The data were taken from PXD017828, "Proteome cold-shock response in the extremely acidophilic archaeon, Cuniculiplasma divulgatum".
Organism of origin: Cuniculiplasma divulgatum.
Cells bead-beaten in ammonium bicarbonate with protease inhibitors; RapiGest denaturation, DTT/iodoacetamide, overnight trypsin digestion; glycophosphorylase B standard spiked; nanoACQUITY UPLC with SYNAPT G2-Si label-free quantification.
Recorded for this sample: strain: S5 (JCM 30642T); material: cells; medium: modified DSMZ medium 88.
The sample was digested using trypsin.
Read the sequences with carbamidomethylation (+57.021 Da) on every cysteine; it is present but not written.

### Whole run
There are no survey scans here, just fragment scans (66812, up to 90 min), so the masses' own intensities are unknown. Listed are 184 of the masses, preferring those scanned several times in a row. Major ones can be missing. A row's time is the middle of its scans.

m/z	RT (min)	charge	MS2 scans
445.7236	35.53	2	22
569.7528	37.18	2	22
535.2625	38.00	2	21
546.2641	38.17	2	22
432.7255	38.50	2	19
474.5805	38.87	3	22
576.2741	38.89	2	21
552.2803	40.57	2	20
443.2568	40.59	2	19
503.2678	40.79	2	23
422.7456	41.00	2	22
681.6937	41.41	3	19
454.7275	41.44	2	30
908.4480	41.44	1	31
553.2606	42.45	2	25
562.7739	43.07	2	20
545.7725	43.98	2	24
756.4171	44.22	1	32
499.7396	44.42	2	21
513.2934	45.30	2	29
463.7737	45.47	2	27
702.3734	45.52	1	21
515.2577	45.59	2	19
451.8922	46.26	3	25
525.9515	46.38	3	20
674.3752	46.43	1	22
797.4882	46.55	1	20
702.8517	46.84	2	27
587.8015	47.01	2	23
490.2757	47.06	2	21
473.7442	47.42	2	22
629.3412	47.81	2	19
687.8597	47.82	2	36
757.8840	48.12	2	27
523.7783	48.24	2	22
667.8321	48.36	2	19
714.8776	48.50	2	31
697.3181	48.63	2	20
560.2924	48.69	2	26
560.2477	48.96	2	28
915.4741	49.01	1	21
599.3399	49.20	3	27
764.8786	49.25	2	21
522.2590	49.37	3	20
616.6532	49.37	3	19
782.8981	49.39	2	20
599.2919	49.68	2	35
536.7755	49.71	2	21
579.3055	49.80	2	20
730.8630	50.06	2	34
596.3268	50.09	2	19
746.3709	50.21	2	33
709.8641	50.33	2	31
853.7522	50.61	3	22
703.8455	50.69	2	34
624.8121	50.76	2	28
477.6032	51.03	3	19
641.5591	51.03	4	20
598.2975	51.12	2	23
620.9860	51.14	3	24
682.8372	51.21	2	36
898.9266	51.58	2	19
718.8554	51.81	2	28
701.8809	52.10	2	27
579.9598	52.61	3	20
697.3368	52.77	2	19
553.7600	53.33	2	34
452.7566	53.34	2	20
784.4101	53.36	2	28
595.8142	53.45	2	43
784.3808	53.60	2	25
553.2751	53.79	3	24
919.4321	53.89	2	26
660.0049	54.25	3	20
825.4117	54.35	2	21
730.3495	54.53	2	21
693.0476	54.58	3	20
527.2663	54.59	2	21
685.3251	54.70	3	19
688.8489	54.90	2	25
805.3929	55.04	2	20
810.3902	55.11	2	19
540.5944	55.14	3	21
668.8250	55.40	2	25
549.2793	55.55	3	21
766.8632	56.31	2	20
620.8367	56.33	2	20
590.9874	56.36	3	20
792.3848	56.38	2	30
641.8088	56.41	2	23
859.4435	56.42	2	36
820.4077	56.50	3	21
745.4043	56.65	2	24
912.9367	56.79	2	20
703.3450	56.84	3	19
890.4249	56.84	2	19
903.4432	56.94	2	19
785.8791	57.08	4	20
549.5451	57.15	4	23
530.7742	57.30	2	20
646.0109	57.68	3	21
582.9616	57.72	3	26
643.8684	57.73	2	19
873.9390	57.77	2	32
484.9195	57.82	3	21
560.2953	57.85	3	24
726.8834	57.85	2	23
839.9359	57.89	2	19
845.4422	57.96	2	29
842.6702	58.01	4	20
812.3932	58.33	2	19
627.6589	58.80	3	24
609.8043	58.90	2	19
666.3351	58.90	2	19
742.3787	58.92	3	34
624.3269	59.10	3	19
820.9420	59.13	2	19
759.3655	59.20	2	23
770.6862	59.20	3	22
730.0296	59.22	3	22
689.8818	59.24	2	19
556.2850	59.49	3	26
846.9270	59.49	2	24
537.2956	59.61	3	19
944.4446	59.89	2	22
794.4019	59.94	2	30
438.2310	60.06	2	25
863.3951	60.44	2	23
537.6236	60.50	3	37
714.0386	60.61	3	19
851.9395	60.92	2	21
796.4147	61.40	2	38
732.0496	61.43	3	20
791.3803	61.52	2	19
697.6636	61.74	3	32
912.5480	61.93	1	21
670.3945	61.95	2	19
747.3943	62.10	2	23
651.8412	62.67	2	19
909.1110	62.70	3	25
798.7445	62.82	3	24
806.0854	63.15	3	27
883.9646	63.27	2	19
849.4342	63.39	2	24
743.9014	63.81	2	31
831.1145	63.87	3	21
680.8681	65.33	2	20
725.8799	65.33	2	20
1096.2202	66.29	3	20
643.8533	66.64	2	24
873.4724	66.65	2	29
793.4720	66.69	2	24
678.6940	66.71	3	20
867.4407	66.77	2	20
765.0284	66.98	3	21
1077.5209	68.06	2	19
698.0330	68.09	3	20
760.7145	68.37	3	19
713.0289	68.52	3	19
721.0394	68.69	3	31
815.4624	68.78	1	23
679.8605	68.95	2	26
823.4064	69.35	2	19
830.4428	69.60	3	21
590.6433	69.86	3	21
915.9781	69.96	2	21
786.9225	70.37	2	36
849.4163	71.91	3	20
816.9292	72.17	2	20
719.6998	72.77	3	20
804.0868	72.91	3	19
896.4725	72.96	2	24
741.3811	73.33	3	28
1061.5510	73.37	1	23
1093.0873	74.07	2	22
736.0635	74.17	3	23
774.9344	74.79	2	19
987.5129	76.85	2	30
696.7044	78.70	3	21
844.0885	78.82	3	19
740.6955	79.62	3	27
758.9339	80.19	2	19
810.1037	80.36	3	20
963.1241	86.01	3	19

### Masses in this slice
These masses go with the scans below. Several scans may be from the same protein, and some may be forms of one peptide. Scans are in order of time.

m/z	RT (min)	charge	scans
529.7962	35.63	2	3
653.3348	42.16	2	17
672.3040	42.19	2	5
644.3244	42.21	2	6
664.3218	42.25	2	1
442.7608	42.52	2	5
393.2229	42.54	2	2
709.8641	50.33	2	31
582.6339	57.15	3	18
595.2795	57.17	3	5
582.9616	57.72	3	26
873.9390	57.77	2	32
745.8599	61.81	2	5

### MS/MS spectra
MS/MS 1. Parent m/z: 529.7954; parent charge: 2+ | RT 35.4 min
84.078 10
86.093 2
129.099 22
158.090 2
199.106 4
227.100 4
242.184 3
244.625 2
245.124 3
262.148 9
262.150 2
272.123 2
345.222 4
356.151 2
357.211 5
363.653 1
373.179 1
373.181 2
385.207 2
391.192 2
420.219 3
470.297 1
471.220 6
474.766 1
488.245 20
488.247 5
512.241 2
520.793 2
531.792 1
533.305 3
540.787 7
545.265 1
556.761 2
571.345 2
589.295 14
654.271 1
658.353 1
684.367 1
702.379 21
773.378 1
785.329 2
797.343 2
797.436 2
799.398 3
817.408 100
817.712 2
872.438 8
Call: IKDLTPESR (99%)
Source protein: Single-stranded DNA-binding protein (CPM_0454, A0A1N5T734)
Explained peaks: y1-NH3 158.090 | internal-TP 199.106 | internal-PE 227.100 | b2 242.184 | y4++ 244.625 | y2-NH3 245.124 | y2 262.150 | b3 357.211 | y3-H2O 373.181 | y3 391.192 | b4 470.297 | y4-NH3 471.220 | y4 488.247 | parent-H2O++ 520.793 | b5 571.345 | y5 589.295 | y6-H2O 684.367 | y6 702.379 | b7 797.436 | y7-H2O 799.398 | y7 817.408

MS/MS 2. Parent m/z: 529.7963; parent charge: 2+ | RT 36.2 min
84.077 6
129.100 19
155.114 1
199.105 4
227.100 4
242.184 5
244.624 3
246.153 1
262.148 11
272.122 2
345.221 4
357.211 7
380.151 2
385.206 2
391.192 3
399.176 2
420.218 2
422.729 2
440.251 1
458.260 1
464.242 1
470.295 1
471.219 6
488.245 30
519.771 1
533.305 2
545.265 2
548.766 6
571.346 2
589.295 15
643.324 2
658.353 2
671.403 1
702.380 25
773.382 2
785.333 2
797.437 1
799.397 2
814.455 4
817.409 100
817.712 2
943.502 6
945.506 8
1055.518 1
The same precursor as scan 1. Recurring here: scan 1's b7, y2, y3, y4, y4++, y5, y6 and y7.
Call: IKDLTPESR (99%)
Source protein: Single-stranded DNA-binding protein (CPM_0454, A0A1N5T734)
Explained peaks: internal-TP 199.105 | internal-PE 227.100 | b2 242.184 | y4++ 244.624 | y2 262.148 | b3 357.211 | y3 391.192 | internal-KDLT 458.260 | y8-H2O++ 464.242 | b4 470.295 | y4-NH3 471.219 | y4 488.245 | b5 571.346 | y5 589.295 | y6 702.380 | b7 797.437 | y7-H2O 799.397 | y7 817.409 | y8 945.506

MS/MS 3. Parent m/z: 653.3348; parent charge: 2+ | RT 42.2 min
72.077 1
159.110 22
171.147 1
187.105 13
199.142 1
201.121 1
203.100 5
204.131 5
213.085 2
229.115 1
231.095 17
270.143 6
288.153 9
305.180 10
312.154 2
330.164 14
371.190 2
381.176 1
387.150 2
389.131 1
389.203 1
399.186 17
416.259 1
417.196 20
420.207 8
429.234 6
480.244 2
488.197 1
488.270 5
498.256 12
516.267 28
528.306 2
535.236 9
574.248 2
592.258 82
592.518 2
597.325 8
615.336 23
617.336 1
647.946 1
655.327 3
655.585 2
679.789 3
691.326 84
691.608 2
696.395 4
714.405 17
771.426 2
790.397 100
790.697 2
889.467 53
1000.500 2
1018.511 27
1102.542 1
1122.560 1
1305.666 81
Call: SVTEVVVGDDTGK (90%)
Source protein: Single-stranded DNA-binding protein (CPM_0454, A0A1N5T734)
Explained peaks: a2 159.110 | b2 187.105 | internal-VV 199.142 | y2 204.131 | b3-H2O 270.143 | b3 288.153 | y3 305.180 | internal-VTE-H2O 312.154 | internal-VTE 330.164 | internal-VGDD 387.150 | internal-GDDT 389.131 | a4 389.203 | b4-H2O 399.186 | b4 417.196 | y4 420.207 | internal-VTEV 429.234 | a5 488.270 | b5-H2O 498.256 | b5 516.267 | y5 535.236 | y6-H2O 574.248 | y6 592.258 | b6-H2O 597.325 | b6 615.336 | y7 691.326 | b7-H2O 696.395 | b7 714.405 | b8 771.426 | y8 790.397 | y9 889.467 | y10-H2O 1000.500 | y10 1018.511 | b11 1102.542

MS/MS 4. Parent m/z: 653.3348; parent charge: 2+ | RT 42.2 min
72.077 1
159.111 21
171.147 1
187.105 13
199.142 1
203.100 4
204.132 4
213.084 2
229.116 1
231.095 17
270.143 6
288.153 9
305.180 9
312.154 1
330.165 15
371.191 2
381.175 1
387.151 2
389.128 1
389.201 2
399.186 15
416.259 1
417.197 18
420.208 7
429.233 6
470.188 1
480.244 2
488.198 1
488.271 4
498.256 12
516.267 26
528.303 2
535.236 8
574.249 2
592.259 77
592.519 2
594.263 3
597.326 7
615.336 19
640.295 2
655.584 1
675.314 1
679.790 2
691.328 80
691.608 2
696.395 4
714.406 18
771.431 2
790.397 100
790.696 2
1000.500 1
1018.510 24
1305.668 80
Same precursor as scan 3 and at about the same time. Shared peaks include that scan's y2, y3, y4, y5, y6, y7, y8 and y10.
Call: SVTEVVVGDDTGK (90%)
Source protein: Single-stranded DNA-binding protein (CPM_0454, A0A1N5T734)
Explained peaks: a2 159.111 | b2 187.105 | y2 204.132 | b3-H2O 270.143 | b3 288.153 | y3 305.180 | internal-VTE-H2O 312.154 | internal-VTE 330.165 | internal-VVGD 371.191 | internal-VGDD 387.151 | internal-GDDT 389.128 | a4 389.201 | b4-H2O 399.186 | b4 417.197 | y4 420.208 | internal-VTEV 429.233 | a5 488.271 | b5-H2O 498.256 | b5 516.267 | y5 535.236 | y6-H2O 574.249 | y6 592.259 | b6-H2O 597.326 | b6 615.336 | y7 691.328 | b7-H2O 696.395 | b7 714.406 | b8 771.431 | y8 790.397 | y10-H2O 1000.500 | y10 1018.510

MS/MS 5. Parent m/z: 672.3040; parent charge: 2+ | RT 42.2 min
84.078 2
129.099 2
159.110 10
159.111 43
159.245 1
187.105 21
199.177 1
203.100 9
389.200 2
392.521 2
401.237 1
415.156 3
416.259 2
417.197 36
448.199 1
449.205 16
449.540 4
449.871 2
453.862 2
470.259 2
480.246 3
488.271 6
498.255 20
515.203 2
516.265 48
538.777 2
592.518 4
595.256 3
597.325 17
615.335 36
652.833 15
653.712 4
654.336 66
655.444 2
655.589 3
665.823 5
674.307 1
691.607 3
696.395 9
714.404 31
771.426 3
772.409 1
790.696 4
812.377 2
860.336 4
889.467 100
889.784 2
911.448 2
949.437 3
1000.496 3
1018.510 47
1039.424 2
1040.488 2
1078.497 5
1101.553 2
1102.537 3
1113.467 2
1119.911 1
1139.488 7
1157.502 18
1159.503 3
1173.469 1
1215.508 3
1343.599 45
Against scan 3, the neutral mass is about 37.94 Da heavier. Shared peaks include that scan's b2, b4, b5, b6, b7 and b8.
Call: SVTEVVVGDDTGK and a calcium ion in place of two protons (+37.947 Da), position not fixed by the fragments (90%)
Source protein: Single-stranded DNA-binding protein (CPM_0454, A0A1N5T734)
Explained peaks: a2 159.111 | b2 187.105 | a4 389.200 | b4 417.197 | a5 488.271 | b5-H2O 498.255 | b5 516.265 | b6-H2O 597.325 | b6 615.335 | b7-H2O 696.395 | b7 714.404 | b8 771.426 | b10 1039.424 | y11-H2O 1139.488 | y11 1157.502 | parent 1343.599

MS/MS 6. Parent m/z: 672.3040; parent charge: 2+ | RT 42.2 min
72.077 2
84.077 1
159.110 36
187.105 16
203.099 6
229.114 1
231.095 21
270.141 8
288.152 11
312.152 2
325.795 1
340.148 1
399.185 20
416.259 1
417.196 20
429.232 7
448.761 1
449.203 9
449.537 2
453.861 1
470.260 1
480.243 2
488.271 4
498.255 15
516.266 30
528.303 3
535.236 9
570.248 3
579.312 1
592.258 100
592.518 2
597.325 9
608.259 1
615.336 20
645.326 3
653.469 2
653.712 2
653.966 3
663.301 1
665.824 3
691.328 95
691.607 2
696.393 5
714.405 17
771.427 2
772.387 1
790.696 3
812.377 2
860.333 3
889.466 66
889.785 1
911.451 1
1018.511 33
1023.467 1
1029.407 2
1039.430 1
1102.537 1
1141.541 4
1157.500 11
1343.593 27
The same precursor as scan 5 and at about the same time. Shared peaks include that scan's b2, b4, b5, b6, b7, b8, b10 and y11.
Call: SVTEVVVGDDTGK, carrying a calcium ion in place of two protons (+37.947 Da) at an undetermined site (90%)
Source protein: Single-stranded DNA-binding protein (CPM_0454, A0A1N5T734)
Explained peaks: b2 187.105 | b3-H2O 270.141 | b3 288.152 | b4-H2O 399.185 | b4 417.196 | internal-VTEV 429.232 | a5 488.271 | b5-H2O 498.255 | b5 516.266 | y11-H2O++ 570.248 | b6-H2O 597.325 | b6 615.336 | parent-H2O++ 663.301 | b7-H2O 696.393 | b7 714.405 | b8 771.427 | b10 1039.430 | y11 1157.500 | parent 1343.593

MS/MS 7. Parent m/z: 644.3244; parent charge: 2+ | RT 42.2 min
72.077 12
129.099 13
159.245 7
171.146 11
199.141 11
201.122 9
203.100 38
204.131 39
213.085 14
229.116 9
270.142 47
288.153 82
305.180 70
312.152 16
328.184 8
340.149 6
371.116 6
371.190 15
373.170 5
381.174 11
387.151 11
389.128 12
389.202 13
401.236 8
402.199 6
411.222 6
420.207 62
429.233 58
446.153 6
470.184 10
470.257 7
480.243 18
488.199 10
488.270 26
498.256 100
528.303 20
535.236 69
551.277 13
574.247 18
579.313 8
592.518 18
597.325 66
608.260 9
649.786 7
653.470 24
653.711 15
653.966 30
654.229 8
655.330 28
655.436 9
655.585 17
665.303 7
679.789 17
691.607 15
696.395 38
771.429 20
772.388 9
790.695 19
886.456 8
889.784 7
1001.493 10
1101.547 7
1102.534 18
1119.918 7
Call: SVTE(-18.01)VVVGDDTGK (30%)
Source protein: Single-stranded DNA-binding protein (CPM_0454, A0A1N5T734), if the peptide is right
Explained peaks: internal-VT 201.122 | y2 204.131 | internal-TE(-18.01) 213.085 | b3-H2O 270.142 | b3 288.153 | y3 305.180 | internal-VTE(-18.01) 312.152 | internal-VVGD 371.190 | b4-H2O 381.174 | internal-VGDD 387.151 | internal-GDDT 389.128 | y4-H2O 402.199 | internal-VTE(-18.01)V 411.222 | y4 420.207 | a5 470.257 | b5-H2O 480.243 | b5 498.256 | y5 535.236 | y11++ 551.277 | y6-H2O 574.247 | b6-H2O 579.313 | b6 597.325 | b7 696.395 | y8-H2O 772.388 | y11 1101.547

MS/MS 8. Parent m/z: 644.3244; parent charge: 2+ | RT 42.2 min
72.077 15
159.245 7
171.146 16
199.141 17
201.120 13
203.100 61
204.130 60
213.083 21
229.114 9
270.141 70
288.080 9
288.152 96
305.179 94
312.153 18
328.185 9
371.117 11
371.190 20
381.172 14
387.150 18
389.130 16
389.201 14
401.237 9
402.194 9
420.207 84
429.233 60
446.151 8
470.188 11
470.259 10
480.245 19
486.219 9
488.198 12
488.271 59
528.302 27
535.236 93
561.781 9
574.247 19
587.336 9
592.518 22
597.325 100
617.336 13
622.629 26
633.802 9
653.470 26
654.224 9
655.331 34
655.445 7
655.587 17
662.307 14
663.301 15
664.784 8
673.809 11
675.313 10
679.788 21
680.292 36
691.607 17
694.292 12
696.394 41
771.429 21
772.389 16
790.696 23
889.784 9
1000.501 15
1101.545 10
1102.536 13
Call: SVTE(-18.01)VVVGDDTGK (50%); else SVTEVVVGD(-18.01)DTGK (30%); else SVTEVVVGDD(-18.01)TGK (10%)
The peaks do not settle the modification site.
Source protein: Single-stranded DNA-binding protein (CPM_0454, A0A1N5T734)
Explained peaks (best match): y2 204.130 | b3-H2O 270.141 | b3 288.152 | y3 305.179 | b4-H2O 381.172 | internal-VGDD 387.150 | internal-GDDT 389.130 | y4-H2O 402.194 | y4 420.207 | b5-H2O 480.245 | y5 535.236 | y6-H2O 574.247 | b6 597.325 | b7 696.394 | y8-H2O 772.389 | y10 1000.501 | y11 1101.545

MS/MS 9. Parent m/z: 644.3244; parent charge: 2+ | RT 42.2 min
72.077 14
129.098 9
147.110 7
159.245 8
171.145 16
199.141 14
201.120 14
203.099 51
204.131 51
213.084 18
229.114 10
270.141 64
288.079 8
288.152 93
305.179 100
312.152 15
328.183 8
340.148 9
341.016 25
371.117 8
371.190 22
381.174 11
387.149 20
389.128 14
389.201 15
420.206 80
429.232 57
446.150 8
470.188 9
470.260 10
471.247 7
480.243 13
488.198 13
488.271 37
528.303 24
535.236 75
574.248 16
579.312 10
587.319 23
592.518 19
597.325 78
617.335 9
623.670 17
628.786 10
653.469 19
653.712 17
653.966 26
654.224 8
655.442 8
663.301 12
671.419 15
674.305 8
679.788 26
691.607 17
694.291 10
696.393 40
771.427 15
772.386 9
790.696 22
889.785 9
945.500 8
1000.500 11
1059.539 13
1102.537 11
Against scan 3, the neutral mass is about 18.02 Da lighter. The peaks in common include that scan's b3, y2, y3, y4 and y5. Shifted by that mass: that scan's b6 to 597.325, b7 to 696.393, y10 to 1000.500.
Call: SVTE(-18.01)VVVGDDTGK (75%); else SVTEVVVGD(-18.01)DTGK (5%)
The peaks do not settle the modification site.
Source protein: Single-stranded DNA-binding protein (CPM_0454, A0A1N5T734), if the peptide is right
Explained peaks (best match): y2 204.131 | b3-H2O 270.141 | internal-GDD 288.079 | b3 288.152 | y3 305.179 | internal-VTE(-18.01) 312.152 | internal-VVGD 371.190 | b4-H2O 381.174 | internal-VGDD 387.149 | internal-GDDT 389.128 | y4 420.206 | b5-H2O 480.243 | y5 535.236 | y6-H2O 574.248 | b6-H2O 579.312 | b6 597.325 | y7-NH3 674.305 | b7 696.393 | y8-H2O 772.386 | y10 1000.500

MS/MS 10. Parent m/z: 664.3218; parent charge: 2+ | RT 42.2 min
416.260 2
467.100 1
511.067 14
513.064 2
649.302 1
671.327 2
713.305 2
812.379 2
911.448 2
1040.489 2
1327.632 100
Call: SVTEVVVGDDTGK and a sodium ion in place of a proton (+21.982 Da), position not fixed by the fragments (40%)
Source protein: Single-stranded DNA-binding protein (CPM_0454, A0A1N5T734), if the peptide is right
Explained peaks: y7 713.305 | y8 812.379 | y9 911.448 | y10 1040.489 | parent 1327.632

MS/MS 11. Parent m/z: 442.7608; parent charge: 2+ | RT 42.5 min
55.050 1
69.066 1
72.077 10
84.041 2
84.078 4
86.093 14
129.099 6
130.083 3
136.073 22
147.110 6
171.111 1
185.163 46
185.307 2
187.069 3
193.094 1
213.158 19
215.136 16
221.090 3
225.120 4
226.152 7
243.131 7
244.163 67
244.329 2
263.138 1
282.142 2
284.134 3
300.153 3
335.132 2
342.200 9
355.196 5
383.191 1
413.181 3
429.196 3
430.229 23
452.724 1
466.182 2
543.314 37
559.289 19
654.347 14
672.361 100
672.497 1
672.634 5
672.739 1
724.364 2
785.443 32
Call: VIEIGEPK (99%)
Source protein: Single-stranded DNA-binding protein (CPM_0454, A0A1N5T734)
Explained peaks: y1 147.110 | internal-IG 171.111 | a2 185.163 | internal-GE 187.069 | b2 213.158 | internal-IE-CO 215.136 | internal-IE-H2O 225.120 | y2-H2O 226.152 | internal-IE 243.131 | y2 244.163 | internal-EIG-H2O 282.142 | internal-EIG 300.153 | b3 342.200 | y3-H2O 355.196 | internal-EIGE 429.196 | y4 430.229 | y5 543.314 | y6-H2O 654.347 | y6 672.361 | y7 785.443

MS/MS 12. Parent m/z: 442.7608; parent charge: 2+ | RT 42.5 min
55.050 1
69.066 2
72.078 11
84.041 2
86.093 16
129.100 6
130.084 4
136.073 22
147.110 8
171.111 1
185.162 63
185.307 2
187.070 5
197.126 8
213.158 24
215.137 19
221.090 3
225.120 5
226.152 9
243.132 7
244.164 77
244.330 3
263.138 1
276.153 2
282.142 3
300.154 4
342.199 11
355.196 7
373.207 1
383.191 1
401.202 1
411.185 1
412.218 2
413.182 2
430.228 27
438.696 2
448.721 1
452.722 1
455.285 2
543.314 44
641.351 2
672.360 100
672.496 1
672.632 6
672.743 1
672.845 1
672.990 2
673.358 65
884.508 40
Same precursor as scan 11 and at about the same time. The peaks in common include scan 11's b2, b3, y1, y2, y4, y5 and y6.
Call: VIEIGEPK (99%)
Source protein: Single-stranded DNA-binding protein (CPM_0454, A0A1N5T734)
Explained peaks: imm L/I 86.093 | y1 147.110 | internal-IG 171.111 | a2 185.162 | internal-GE 187.070 | b2 213.158 | internal-IE-CO 215.137 | internal-IE-H2O 225.120 | internal-IE 243.132 | y2 244.164 | internal-EIG-H2O 282.142 | internal-EIG 300.154 | b3 342.199 | y3-H2O 355.196 | y3 373.207 | y4-H2O 412.218 | y4 430.228 | b4 455.285 | y5 543.314 | b6 641.351 | y6 672.360 | parent 884.508

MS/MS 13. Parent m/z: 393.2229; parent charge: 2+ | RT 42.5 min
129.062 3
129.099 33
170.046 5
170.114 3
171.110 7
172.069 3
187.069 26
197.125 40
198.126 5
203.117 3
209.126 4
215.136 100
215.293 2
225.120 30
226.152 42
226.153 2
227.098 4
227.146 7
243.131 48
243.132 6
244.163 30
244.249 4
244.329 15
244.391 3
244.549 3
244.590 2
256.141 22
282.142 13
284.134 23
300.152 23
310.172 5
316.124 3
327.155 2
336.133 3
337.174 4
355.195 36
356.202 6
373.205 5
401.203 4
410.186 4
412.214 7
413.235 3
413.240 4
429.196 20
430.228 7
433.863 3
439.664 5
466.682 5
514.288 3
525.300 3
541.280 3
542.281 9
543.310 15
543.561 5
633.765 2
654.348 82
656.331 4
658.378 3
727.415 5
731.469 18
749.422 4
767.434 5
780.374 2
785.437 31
Against scan 11, the neutral mass is about 99.08 Da lighter. Shared peaks include that scan's y2, y4 and y5. Shifted by that mass: that scan's b3 to 243.132 (b2 here).
Call: IEIGEPK (90%)
Source protein: Single-stranded DNA-binding protein (CPM_0454, A0A1N5T734)
Explained peaks: internal-IG 171.110 | internal-GE 187.069 | a2 215.136 | b2-H2O 225.120 | y2-H2O 226.153 | b2 243.132 | y2 244.163 | internal-EIG-H2O 282.142 | internal-EIG 300.152 | y3-H2O 355.195 | y3-H2O iso1 356.202 | y3 373.205 | y4-H2O 412.214 | b4 413.240 | internal-EIGE 429.196 | y4 430.228 | y5-H2O 525.300 | b5 542.281 | y5 543.310 | y6-H2O 654.348 | parent 785.437

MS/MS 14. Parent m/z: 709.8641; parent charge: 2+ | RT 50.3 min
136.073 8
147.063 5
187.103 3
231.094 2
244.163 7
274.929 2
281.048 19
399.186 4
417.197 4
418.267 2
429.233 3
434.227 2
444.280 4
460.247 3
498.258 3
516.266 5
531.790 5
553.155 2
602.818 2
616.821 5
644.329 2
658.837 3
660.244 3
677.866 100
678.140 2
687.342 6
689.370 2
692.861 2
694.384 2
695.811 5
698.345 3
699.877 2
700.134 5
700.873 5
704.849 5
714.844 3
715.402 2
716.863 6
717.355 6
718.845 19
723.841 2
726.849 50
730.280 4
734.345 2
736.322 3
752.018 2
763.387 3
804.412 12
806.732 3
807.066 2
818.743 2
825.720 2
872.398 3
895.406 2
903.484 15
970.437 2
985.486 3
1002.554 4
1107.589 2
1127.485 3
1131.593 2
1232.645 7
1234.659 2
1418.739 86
Against scan 3, the neutral mass is about 113.06 Da heavier. The peaks in common include that scan's b4 and b5. Moved by the same mass: scan 3's y10 to 1131.593 (y11 here).
Call: SVTEVVVGDDTGKI (90%)
Source protein: Single-stranded DNA-binding protein (CPM_0454, A0A1N5T734)
Explained peaks: b4-H2O 399.186 | b4 417.197 | y4 418.267 | b5-H2O 498.258 | b5 516.266 | y12++ 616.821 | b13++ 644.329 | y7-H2O 687.342 | parent-H2O++ 700.873 | y8 804.412 | y9 903.484 | y10 1002.554 | y11 1131.593 | y12 1232.645 | parent 1418.739

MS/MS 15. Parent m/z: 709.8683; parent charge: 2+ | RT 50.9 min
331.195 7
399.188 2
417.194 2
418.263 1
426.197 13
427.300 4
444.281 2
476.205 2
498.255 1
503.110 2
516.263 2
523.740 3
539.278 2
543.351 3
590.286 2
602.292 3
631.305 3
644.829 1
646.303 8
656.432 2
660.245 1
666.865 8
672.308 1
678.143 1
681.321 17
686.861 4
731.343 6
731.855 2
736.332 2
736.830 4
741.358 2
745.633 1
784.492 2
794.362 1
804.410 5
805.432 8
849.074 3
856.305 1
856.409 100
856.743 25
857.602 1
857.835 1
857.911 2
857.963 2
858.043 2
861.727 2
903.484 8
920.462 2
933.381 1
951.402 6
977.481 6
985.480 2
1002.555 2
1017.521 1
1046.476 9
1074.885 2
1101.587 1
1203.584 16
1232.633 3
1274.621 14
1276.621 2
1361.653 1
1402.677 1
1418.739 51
The same precursor as scan 14. Shared peaks include scan 14's b4, b5, y4, y8, y9, y10 and y12.
Call: SVTEVVVGDDTGKI (80%)
Source protein: Single-stranded DNA-binding protein (CPM_0454, A0A1N5T734), if the peptide is right
Explained peaks: b4-H2O 399.188 | b4 417.194 | y4 418.263 | b5-H2O 498.255 | b5 516.263 | y6-NH3 631.305 | y8 804.410 | y9 903.484 | y10 1002.555 | y12 1232.633 | parent 1418.739

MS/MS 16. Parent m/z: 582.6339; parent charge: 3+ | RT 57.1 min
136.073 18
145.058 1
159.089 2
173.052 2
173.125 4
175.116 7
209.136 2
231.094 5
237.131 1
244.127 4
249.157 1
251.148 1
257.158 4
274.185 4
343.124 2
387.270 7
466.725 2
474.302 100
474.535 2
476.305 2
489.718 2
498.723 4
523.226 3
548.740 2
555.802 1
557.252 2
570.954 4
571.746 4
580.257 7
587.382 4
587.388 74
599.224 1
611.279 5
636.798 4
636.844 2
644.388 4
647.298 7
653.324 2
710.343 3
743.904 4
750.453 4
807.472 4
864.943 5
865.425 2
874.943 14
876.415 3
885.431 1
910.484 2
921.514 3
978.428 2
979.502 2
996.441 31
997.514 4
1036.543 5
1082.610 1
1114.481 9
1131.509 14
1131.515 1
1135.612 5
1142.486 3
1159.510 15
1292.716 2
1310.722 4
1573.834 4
Call: DGSTLHVDNGYISLVR (99%)
Source protein: Single-stranded DNA-binding protein (CPM_0454, A0A1N5T734)
Explained peaks: imm Y 136.073 | b2 173.052 | y1 175.116 | internal-LH 251.148 | y2-NH3 257.158 | y2 274.185 | b4-H2O 343.124 | y3 387.270 | y4 474.302 | b10-H2O++ 489.718 | b10++ 498.723 | b11-NH3++ 571.746 | b11++ 580.257 | y5 587.388 | b6 611.279 | b12++ 636.798 | y11++ 636.844 | b7 710.343 | y13++ 743.904 | y6 750.453 | y7 807.472 | y8 921.514 | b10-H2O 978.428 | b10 996.441 | y9 1036.543 | a11 1131.509 | y10 1135.612 | b11-NH3 1142.486 | b11 1159.510 | y14 1573.834

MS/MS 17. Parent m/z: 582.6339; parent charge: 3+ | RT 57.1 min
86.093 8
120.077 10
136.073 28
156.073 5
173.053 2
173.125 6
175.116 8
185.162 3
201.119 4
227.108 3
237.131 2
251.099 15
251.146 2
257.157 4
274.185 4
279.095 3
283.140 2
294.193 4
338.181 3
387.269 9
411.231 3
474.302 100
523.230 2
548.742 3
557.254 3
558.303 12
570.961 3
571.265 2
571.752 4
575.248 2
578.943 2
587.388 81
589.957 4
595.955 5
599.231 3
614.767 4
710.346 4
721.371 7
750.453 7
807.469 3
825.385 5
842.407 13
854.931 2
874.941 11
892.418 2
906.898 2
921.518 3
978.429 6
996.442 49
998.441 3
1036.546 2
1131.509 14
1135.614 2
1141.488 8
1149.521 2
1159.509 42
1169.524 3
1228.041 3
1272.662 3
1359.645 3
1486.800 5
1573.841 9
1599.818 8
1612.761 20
The same precursor as scan 16 and at about the same time. The peaks in common include that scan's y4, y5, y6, y7, y8, y9, y10 and y14.
Call: DGSTLHVDNGYISLVR (99%)
Source protein: Single-stranded DNA-binding protein (CPM_0454, A0A1N5T734)
Explained peaks: b2 173.053 | y1 175.116 | y2-NH3 257.157 | y2 274.185 | y5++ 294.193 | y3 387.269 | y4 474.302 | b11-NH3++ 571.752 | y5 587.388 | b7 710.346 | y6 750.453 | y7 807.469 | b8 825.385 | y8 921.518 | b10-H2O 978.429 | b10 996.442 | y9 1036.546 | a11 1131.509 | y10 1135.614 | b11-H2O 1141.488 | b11 1159.509 | y11 1272.662 | y13 1486.800 | y14 1573.841

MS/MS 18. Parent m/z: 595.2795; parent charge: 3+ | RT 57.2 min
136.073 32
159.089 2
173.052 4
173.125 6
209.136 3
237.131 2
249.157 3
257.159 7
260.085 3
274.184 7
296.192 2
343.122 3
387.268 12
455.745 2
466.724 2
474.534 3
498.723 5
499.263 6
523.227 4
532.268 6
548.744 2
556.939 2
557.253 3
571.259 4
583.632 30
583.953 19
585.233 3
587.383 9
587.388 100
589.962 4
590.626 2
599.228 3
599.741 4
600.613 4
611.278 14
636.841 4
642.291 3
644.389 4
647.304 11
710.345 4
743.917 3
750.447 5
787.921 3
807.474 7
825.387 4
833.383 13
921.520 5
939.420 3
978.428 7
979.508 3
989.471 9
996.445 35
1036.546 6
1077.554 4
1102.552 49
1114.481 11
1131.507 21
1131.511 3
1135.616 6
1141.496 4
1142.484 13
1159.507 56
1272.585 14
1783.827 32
Against scan 16, this peptide measures about 37.94 Da heavier. Shared peaks include that scan's y5, y6, y7, y8, y9, y10, y11++ and y13++. Shifted by that mass, divided by the ion's charge: that scan's b11++ to 599.228.
Call: DGSTLHVDNGYISLVR + a calcium ion in place of two protons (+37.947 Da) (site open) (90%)
Source protein: Single-stranded DNA-binding protein (CPM_0454, A0A1N5T734)
Explained peaks: imm Y 136.073 | y2-NH3 257.159 | y2 274.184 | y3 387.268 | y5 587.388 | b11++ 599.228 | y11++ 636.841 | y13++ 743.917 | y6 750.447 | y7 807.474 | y8 921.520 | y9 1036.546 | y10 1135.616 | parent 1783.827

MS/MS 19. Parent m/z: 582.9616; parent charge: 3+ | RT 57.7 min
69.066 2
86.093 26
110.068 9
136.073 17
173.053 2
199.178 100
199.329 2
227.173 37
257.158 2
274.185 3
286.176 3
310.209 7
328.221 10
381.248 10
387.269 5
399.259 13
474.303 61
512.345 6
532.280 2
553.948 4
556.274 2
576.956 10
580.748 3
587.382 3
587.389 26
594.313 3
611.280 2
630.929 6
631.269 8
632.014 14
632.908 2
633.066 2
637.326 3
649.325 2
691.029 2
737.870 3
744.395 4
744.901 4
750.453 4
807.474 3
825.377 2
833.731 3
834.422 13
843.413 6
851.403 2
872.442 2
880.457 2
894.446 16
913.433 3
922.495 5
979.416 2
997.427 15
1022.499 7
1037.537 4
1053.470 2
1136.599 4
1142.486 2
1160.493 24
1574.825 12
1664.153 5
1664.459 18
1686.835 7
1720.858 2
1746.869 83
Against scan 16, this peptide measures about 0.98 Da heavier. The peaks in common include scan 16's b2, b6, y2, y3, y4, y5, y6 and y7. Shifted by that mass, divided by the ion's charge: that scan's b10 to 997.427, b11 to 1160.493, b11++ to 580.748, y8 to 922.495, y9 to 1037.537.
Call: DGSTLHVDN(+0.98)GYISLVR (99%)
Source protein: Single-stranded DNA-binding protein (CPM_0454, A0A1N5T734)
Explained peaks: imm Y 136.073 | b2 173.053 | y2-NH3 257.158 | y2 274.185 | y3 387.269 | y4 474.303 | parent-H2O+++ 576.956 | b11++ 580.748 | y5 587.389 | b6 611.280 | y11++ 637.326 | y13++ 744.395 | y13++ iso1 744.901 | y6 750.453 | y7 807.474 | b8 825.377 | y8 922.495 | b10-H2O 979.416 | b10 997.427 | y9 1037.537 | y10 1136.599 | b11-H2O 1142.486 | b11 1160.493 | y14 1574.825 | parent 1746.869

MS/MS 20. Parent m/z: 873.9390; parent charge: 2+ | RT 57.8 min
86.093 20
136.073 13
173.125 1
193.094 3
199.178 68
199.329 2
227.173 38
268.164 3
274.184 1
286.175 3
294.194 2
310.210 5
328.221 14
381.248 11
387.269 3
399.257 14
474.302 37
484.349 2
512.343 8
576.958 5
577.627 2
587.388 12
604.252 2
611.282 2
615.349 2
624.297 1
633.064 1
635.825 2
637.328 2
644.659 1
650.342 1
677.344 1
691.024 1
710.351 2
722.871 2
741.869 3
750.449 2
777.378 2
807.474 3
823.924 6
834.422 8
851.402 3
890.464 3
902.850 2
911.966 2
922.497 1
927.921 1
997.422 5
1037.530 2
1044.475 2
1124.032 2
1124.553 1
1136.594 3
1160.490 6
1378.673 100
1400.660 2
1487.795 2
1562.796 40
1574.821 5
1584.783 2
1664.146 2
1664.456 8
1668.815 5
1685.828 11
The same neutral mass as scan 19, in a different charge state and at about the same time. The peaks in common include scan 19's y5, y6, y7, y8, y9, y10, y11++ and y14.
Call: DGSTLHVDN(+0.98)GYISLVR (99%)
Source protein: Single-stranded DNA-binding protein (CPM_0454, A0A1N5T734)
Explained peaks: imm Y 136.073 | y2 274.184 | y3 387.269 | y4 474.302 | y5 587.388 | b6 611.282 | y11++ 637.328 | b7 710.351 | y6 750.449 | y7 807.474 | y8 922.497 | b10 997.422 | y9 1037.530 | y10 1136.594 | b11 1160.490 | y13 1487.795 | y14 1574.821

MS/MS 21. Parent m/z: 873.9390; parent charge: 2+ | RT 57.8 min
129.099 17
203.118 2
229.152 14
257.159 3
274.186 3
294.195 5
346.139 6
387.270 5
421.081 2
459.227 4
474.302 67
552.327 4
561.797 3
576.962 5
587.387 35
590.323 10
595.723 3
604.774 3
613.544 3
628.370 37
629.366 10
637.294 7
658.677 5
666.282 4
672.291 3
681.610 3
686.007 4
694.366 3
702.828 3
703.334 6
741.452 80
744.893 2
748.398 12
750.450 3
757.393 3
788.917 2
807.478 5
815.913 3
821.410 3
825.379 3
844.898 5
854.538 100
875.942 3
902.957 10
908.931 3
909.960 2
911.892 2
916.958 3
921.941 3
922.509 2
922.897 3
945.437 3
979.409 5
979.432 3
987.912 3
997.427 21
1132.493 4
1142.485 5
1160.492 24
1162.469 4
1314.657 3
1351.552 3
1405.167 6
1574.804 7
The same precursor as scan 20 and at about the same time. Recurring here: that scan's y2, y3, y4, y5, y6, y7, y8 and y14.
Call: DGSTLHVDN(+0.98)GYISLVR (98%)
Source protein: Single-stranded DNA-binding protein (CPM_0454, A0A1N5T734)
Explained peaks: y2-NH3 257.159 | y2 274.186 | y3 387.270 | y4 474.302 | y5 587.387 | b12++ 637.294 | b13-NH3++ 672.291 | y6 750.450 | y7 807.478 | b8 825.379 | y8 922.509 | b10-H2O 979.409 | b10 997.427 | a11 1132.493 | b11-H2O 1142.485 | b11 1160.492 | y14 1574.804

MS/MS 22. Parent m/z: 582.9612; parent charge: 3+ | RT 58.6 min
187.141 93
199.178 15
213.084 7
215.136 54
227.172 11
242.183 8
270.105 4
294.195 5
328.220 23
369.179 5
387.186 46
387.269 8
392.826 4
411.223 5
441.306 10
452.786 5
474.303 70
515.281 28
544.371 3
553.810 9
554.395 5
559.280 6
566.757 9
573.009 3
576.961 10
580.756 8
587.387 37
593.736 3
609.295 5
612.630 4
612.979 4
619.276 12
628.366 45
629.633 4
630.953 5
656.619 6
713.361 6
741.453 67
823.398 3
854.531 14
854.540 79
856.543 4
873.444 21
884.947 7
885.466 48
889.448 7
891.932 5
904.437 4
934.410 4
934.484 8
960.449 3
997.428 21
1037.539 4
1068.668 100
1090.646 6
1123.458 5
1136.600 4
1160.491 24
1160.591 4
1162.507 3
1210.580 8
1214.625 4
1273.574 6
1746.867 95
Call: DGSTLHVDN(+0.98)GYISLVR (50%)
Source protein: Single-stranded DNA-binding protein (CPM_0454, A0A1N5T734), if the peptide is right
Explained peaks: y5++ 294.195 | y3 387.269 | y4 474.303 | parent-H2O+++ 576.961 | b11++ 580.756 | y5 587.387 | b10 997.428 | y9 1037.539 | y10 1136.600 | b11 1160.491 | b12 1273.574 | parent 1746.867

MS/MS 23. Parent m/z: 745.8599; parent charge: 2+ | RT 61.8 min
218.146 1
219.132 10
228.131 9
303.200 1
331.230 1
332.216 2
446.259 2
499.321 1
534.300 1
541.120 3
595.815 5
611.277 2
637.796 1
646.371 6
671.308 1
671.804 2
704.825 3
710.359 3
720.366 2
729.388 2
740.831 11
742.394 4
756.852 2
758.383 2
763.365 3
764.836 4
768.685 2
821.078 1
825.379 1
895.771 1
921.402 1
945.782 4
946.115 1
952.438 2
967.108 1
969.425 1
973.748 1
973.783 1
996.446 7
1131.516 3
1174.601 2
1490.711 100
Compared with scan 16, the neutral mass is about 255.17 Da lighter. Recurring here: scan 16's b6, b7 and b10. Shifted by that mass: that scan's y4 to 219.132 (y2 here), y5 to 332.216 (y3 here).
Call: DGSTLHVDNGYISL (90%)
Source protein: Single-stranded DNA-binding protein (CPM_0454, A0A1N5T734)
Explained peaks: y2 219.132 | y3 332.216 | y5-H2O 534.300 | b6 611.277 | b13-H2O++ 671.308 | b13-NH3++ 671.804 | b7 710.359 | y7-H2O 763.365 | b8 825.379 | b9-H2O 921.402 | b10 996.446 | parent 1490.711

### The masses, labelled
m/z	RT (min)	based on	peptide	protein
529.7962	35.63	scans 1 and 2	IKDLTPESR	Single-stranded DNA-binding protein (A0A1N5T734)
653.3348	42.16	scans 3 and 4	SVTEVVVGDDTGK	Single-stranded DNA-binding protein (A0A1N5T734)
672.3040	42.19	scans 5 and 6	SVTEVVVGDDTGK with a calcium ion in place of two protons (+37.947 Da) (unlocalised)	Single-stranded DNA-binding protein (A0A1N5T734)
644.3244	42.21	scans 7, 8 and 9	SVTE(-18.01)VVVGDDTGK (uncertain)	Single-stranded DNA-binding protein (A0A1N5T734), if the peptide is right
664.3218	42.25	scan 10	SVTEVVVGDDTGK with a sodium ion in place of a proton (+21.982 Da); the site is not settled (only a guess)	Single-stranded DNA-binding protein (A0A1N5T734), if the peptide is right
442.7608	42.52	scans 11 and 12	VIEIGEPK	Single-stranded DNA-binding protein (A0A1N5T734)
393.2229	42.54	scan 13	IEIGEPK	Single-stranded DNA-binding protein (A0A1N5T734)
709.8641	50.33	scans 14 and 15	SVTEVVVGDDTGKI	Single-stranded DNA-binding protein (A0A1N5T734)
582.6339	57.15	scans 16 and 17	DGSTLHVDNGYISLVR	Single-stranded DNA-binding protein (A0A1N5T734)
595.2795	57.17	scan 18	DGSTLHVDNGYISLVR plus a calcium ion in place of two protons (+37.947 Da), site not determined	Single-stranded DNA-binding protein (A0A1N5T734)
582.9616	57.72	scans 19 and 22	DGSTLHVDN(+0.98)GYISLVR	Single-stranded DNA-binding protein (A0A1N5T734)
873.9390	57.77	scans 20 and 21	DGSTLHVDN(+0.98)GYISLVR	Single-stranded DNA-binding protein (A0A1N5T734)
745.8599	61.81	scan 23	DGSTLHVDNGYISL	Single-stranded DNA-binding protein (A0A1N5T734)

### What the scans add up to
- Scans 1, 2, 3, 4, 5, 6, 8, 11, 12, 13, 14, 16, 17, 18, 19, 20, 21 and 23: 7 peptides of Single-stranded DNA-binding protein (CPM_0454, A0A1N5T734). These scans cover residues 7-15, 23-30, 41-54 and 68-83 of its 160 residues. Scans 7, 9, 10, 15 and 22 may belong here too.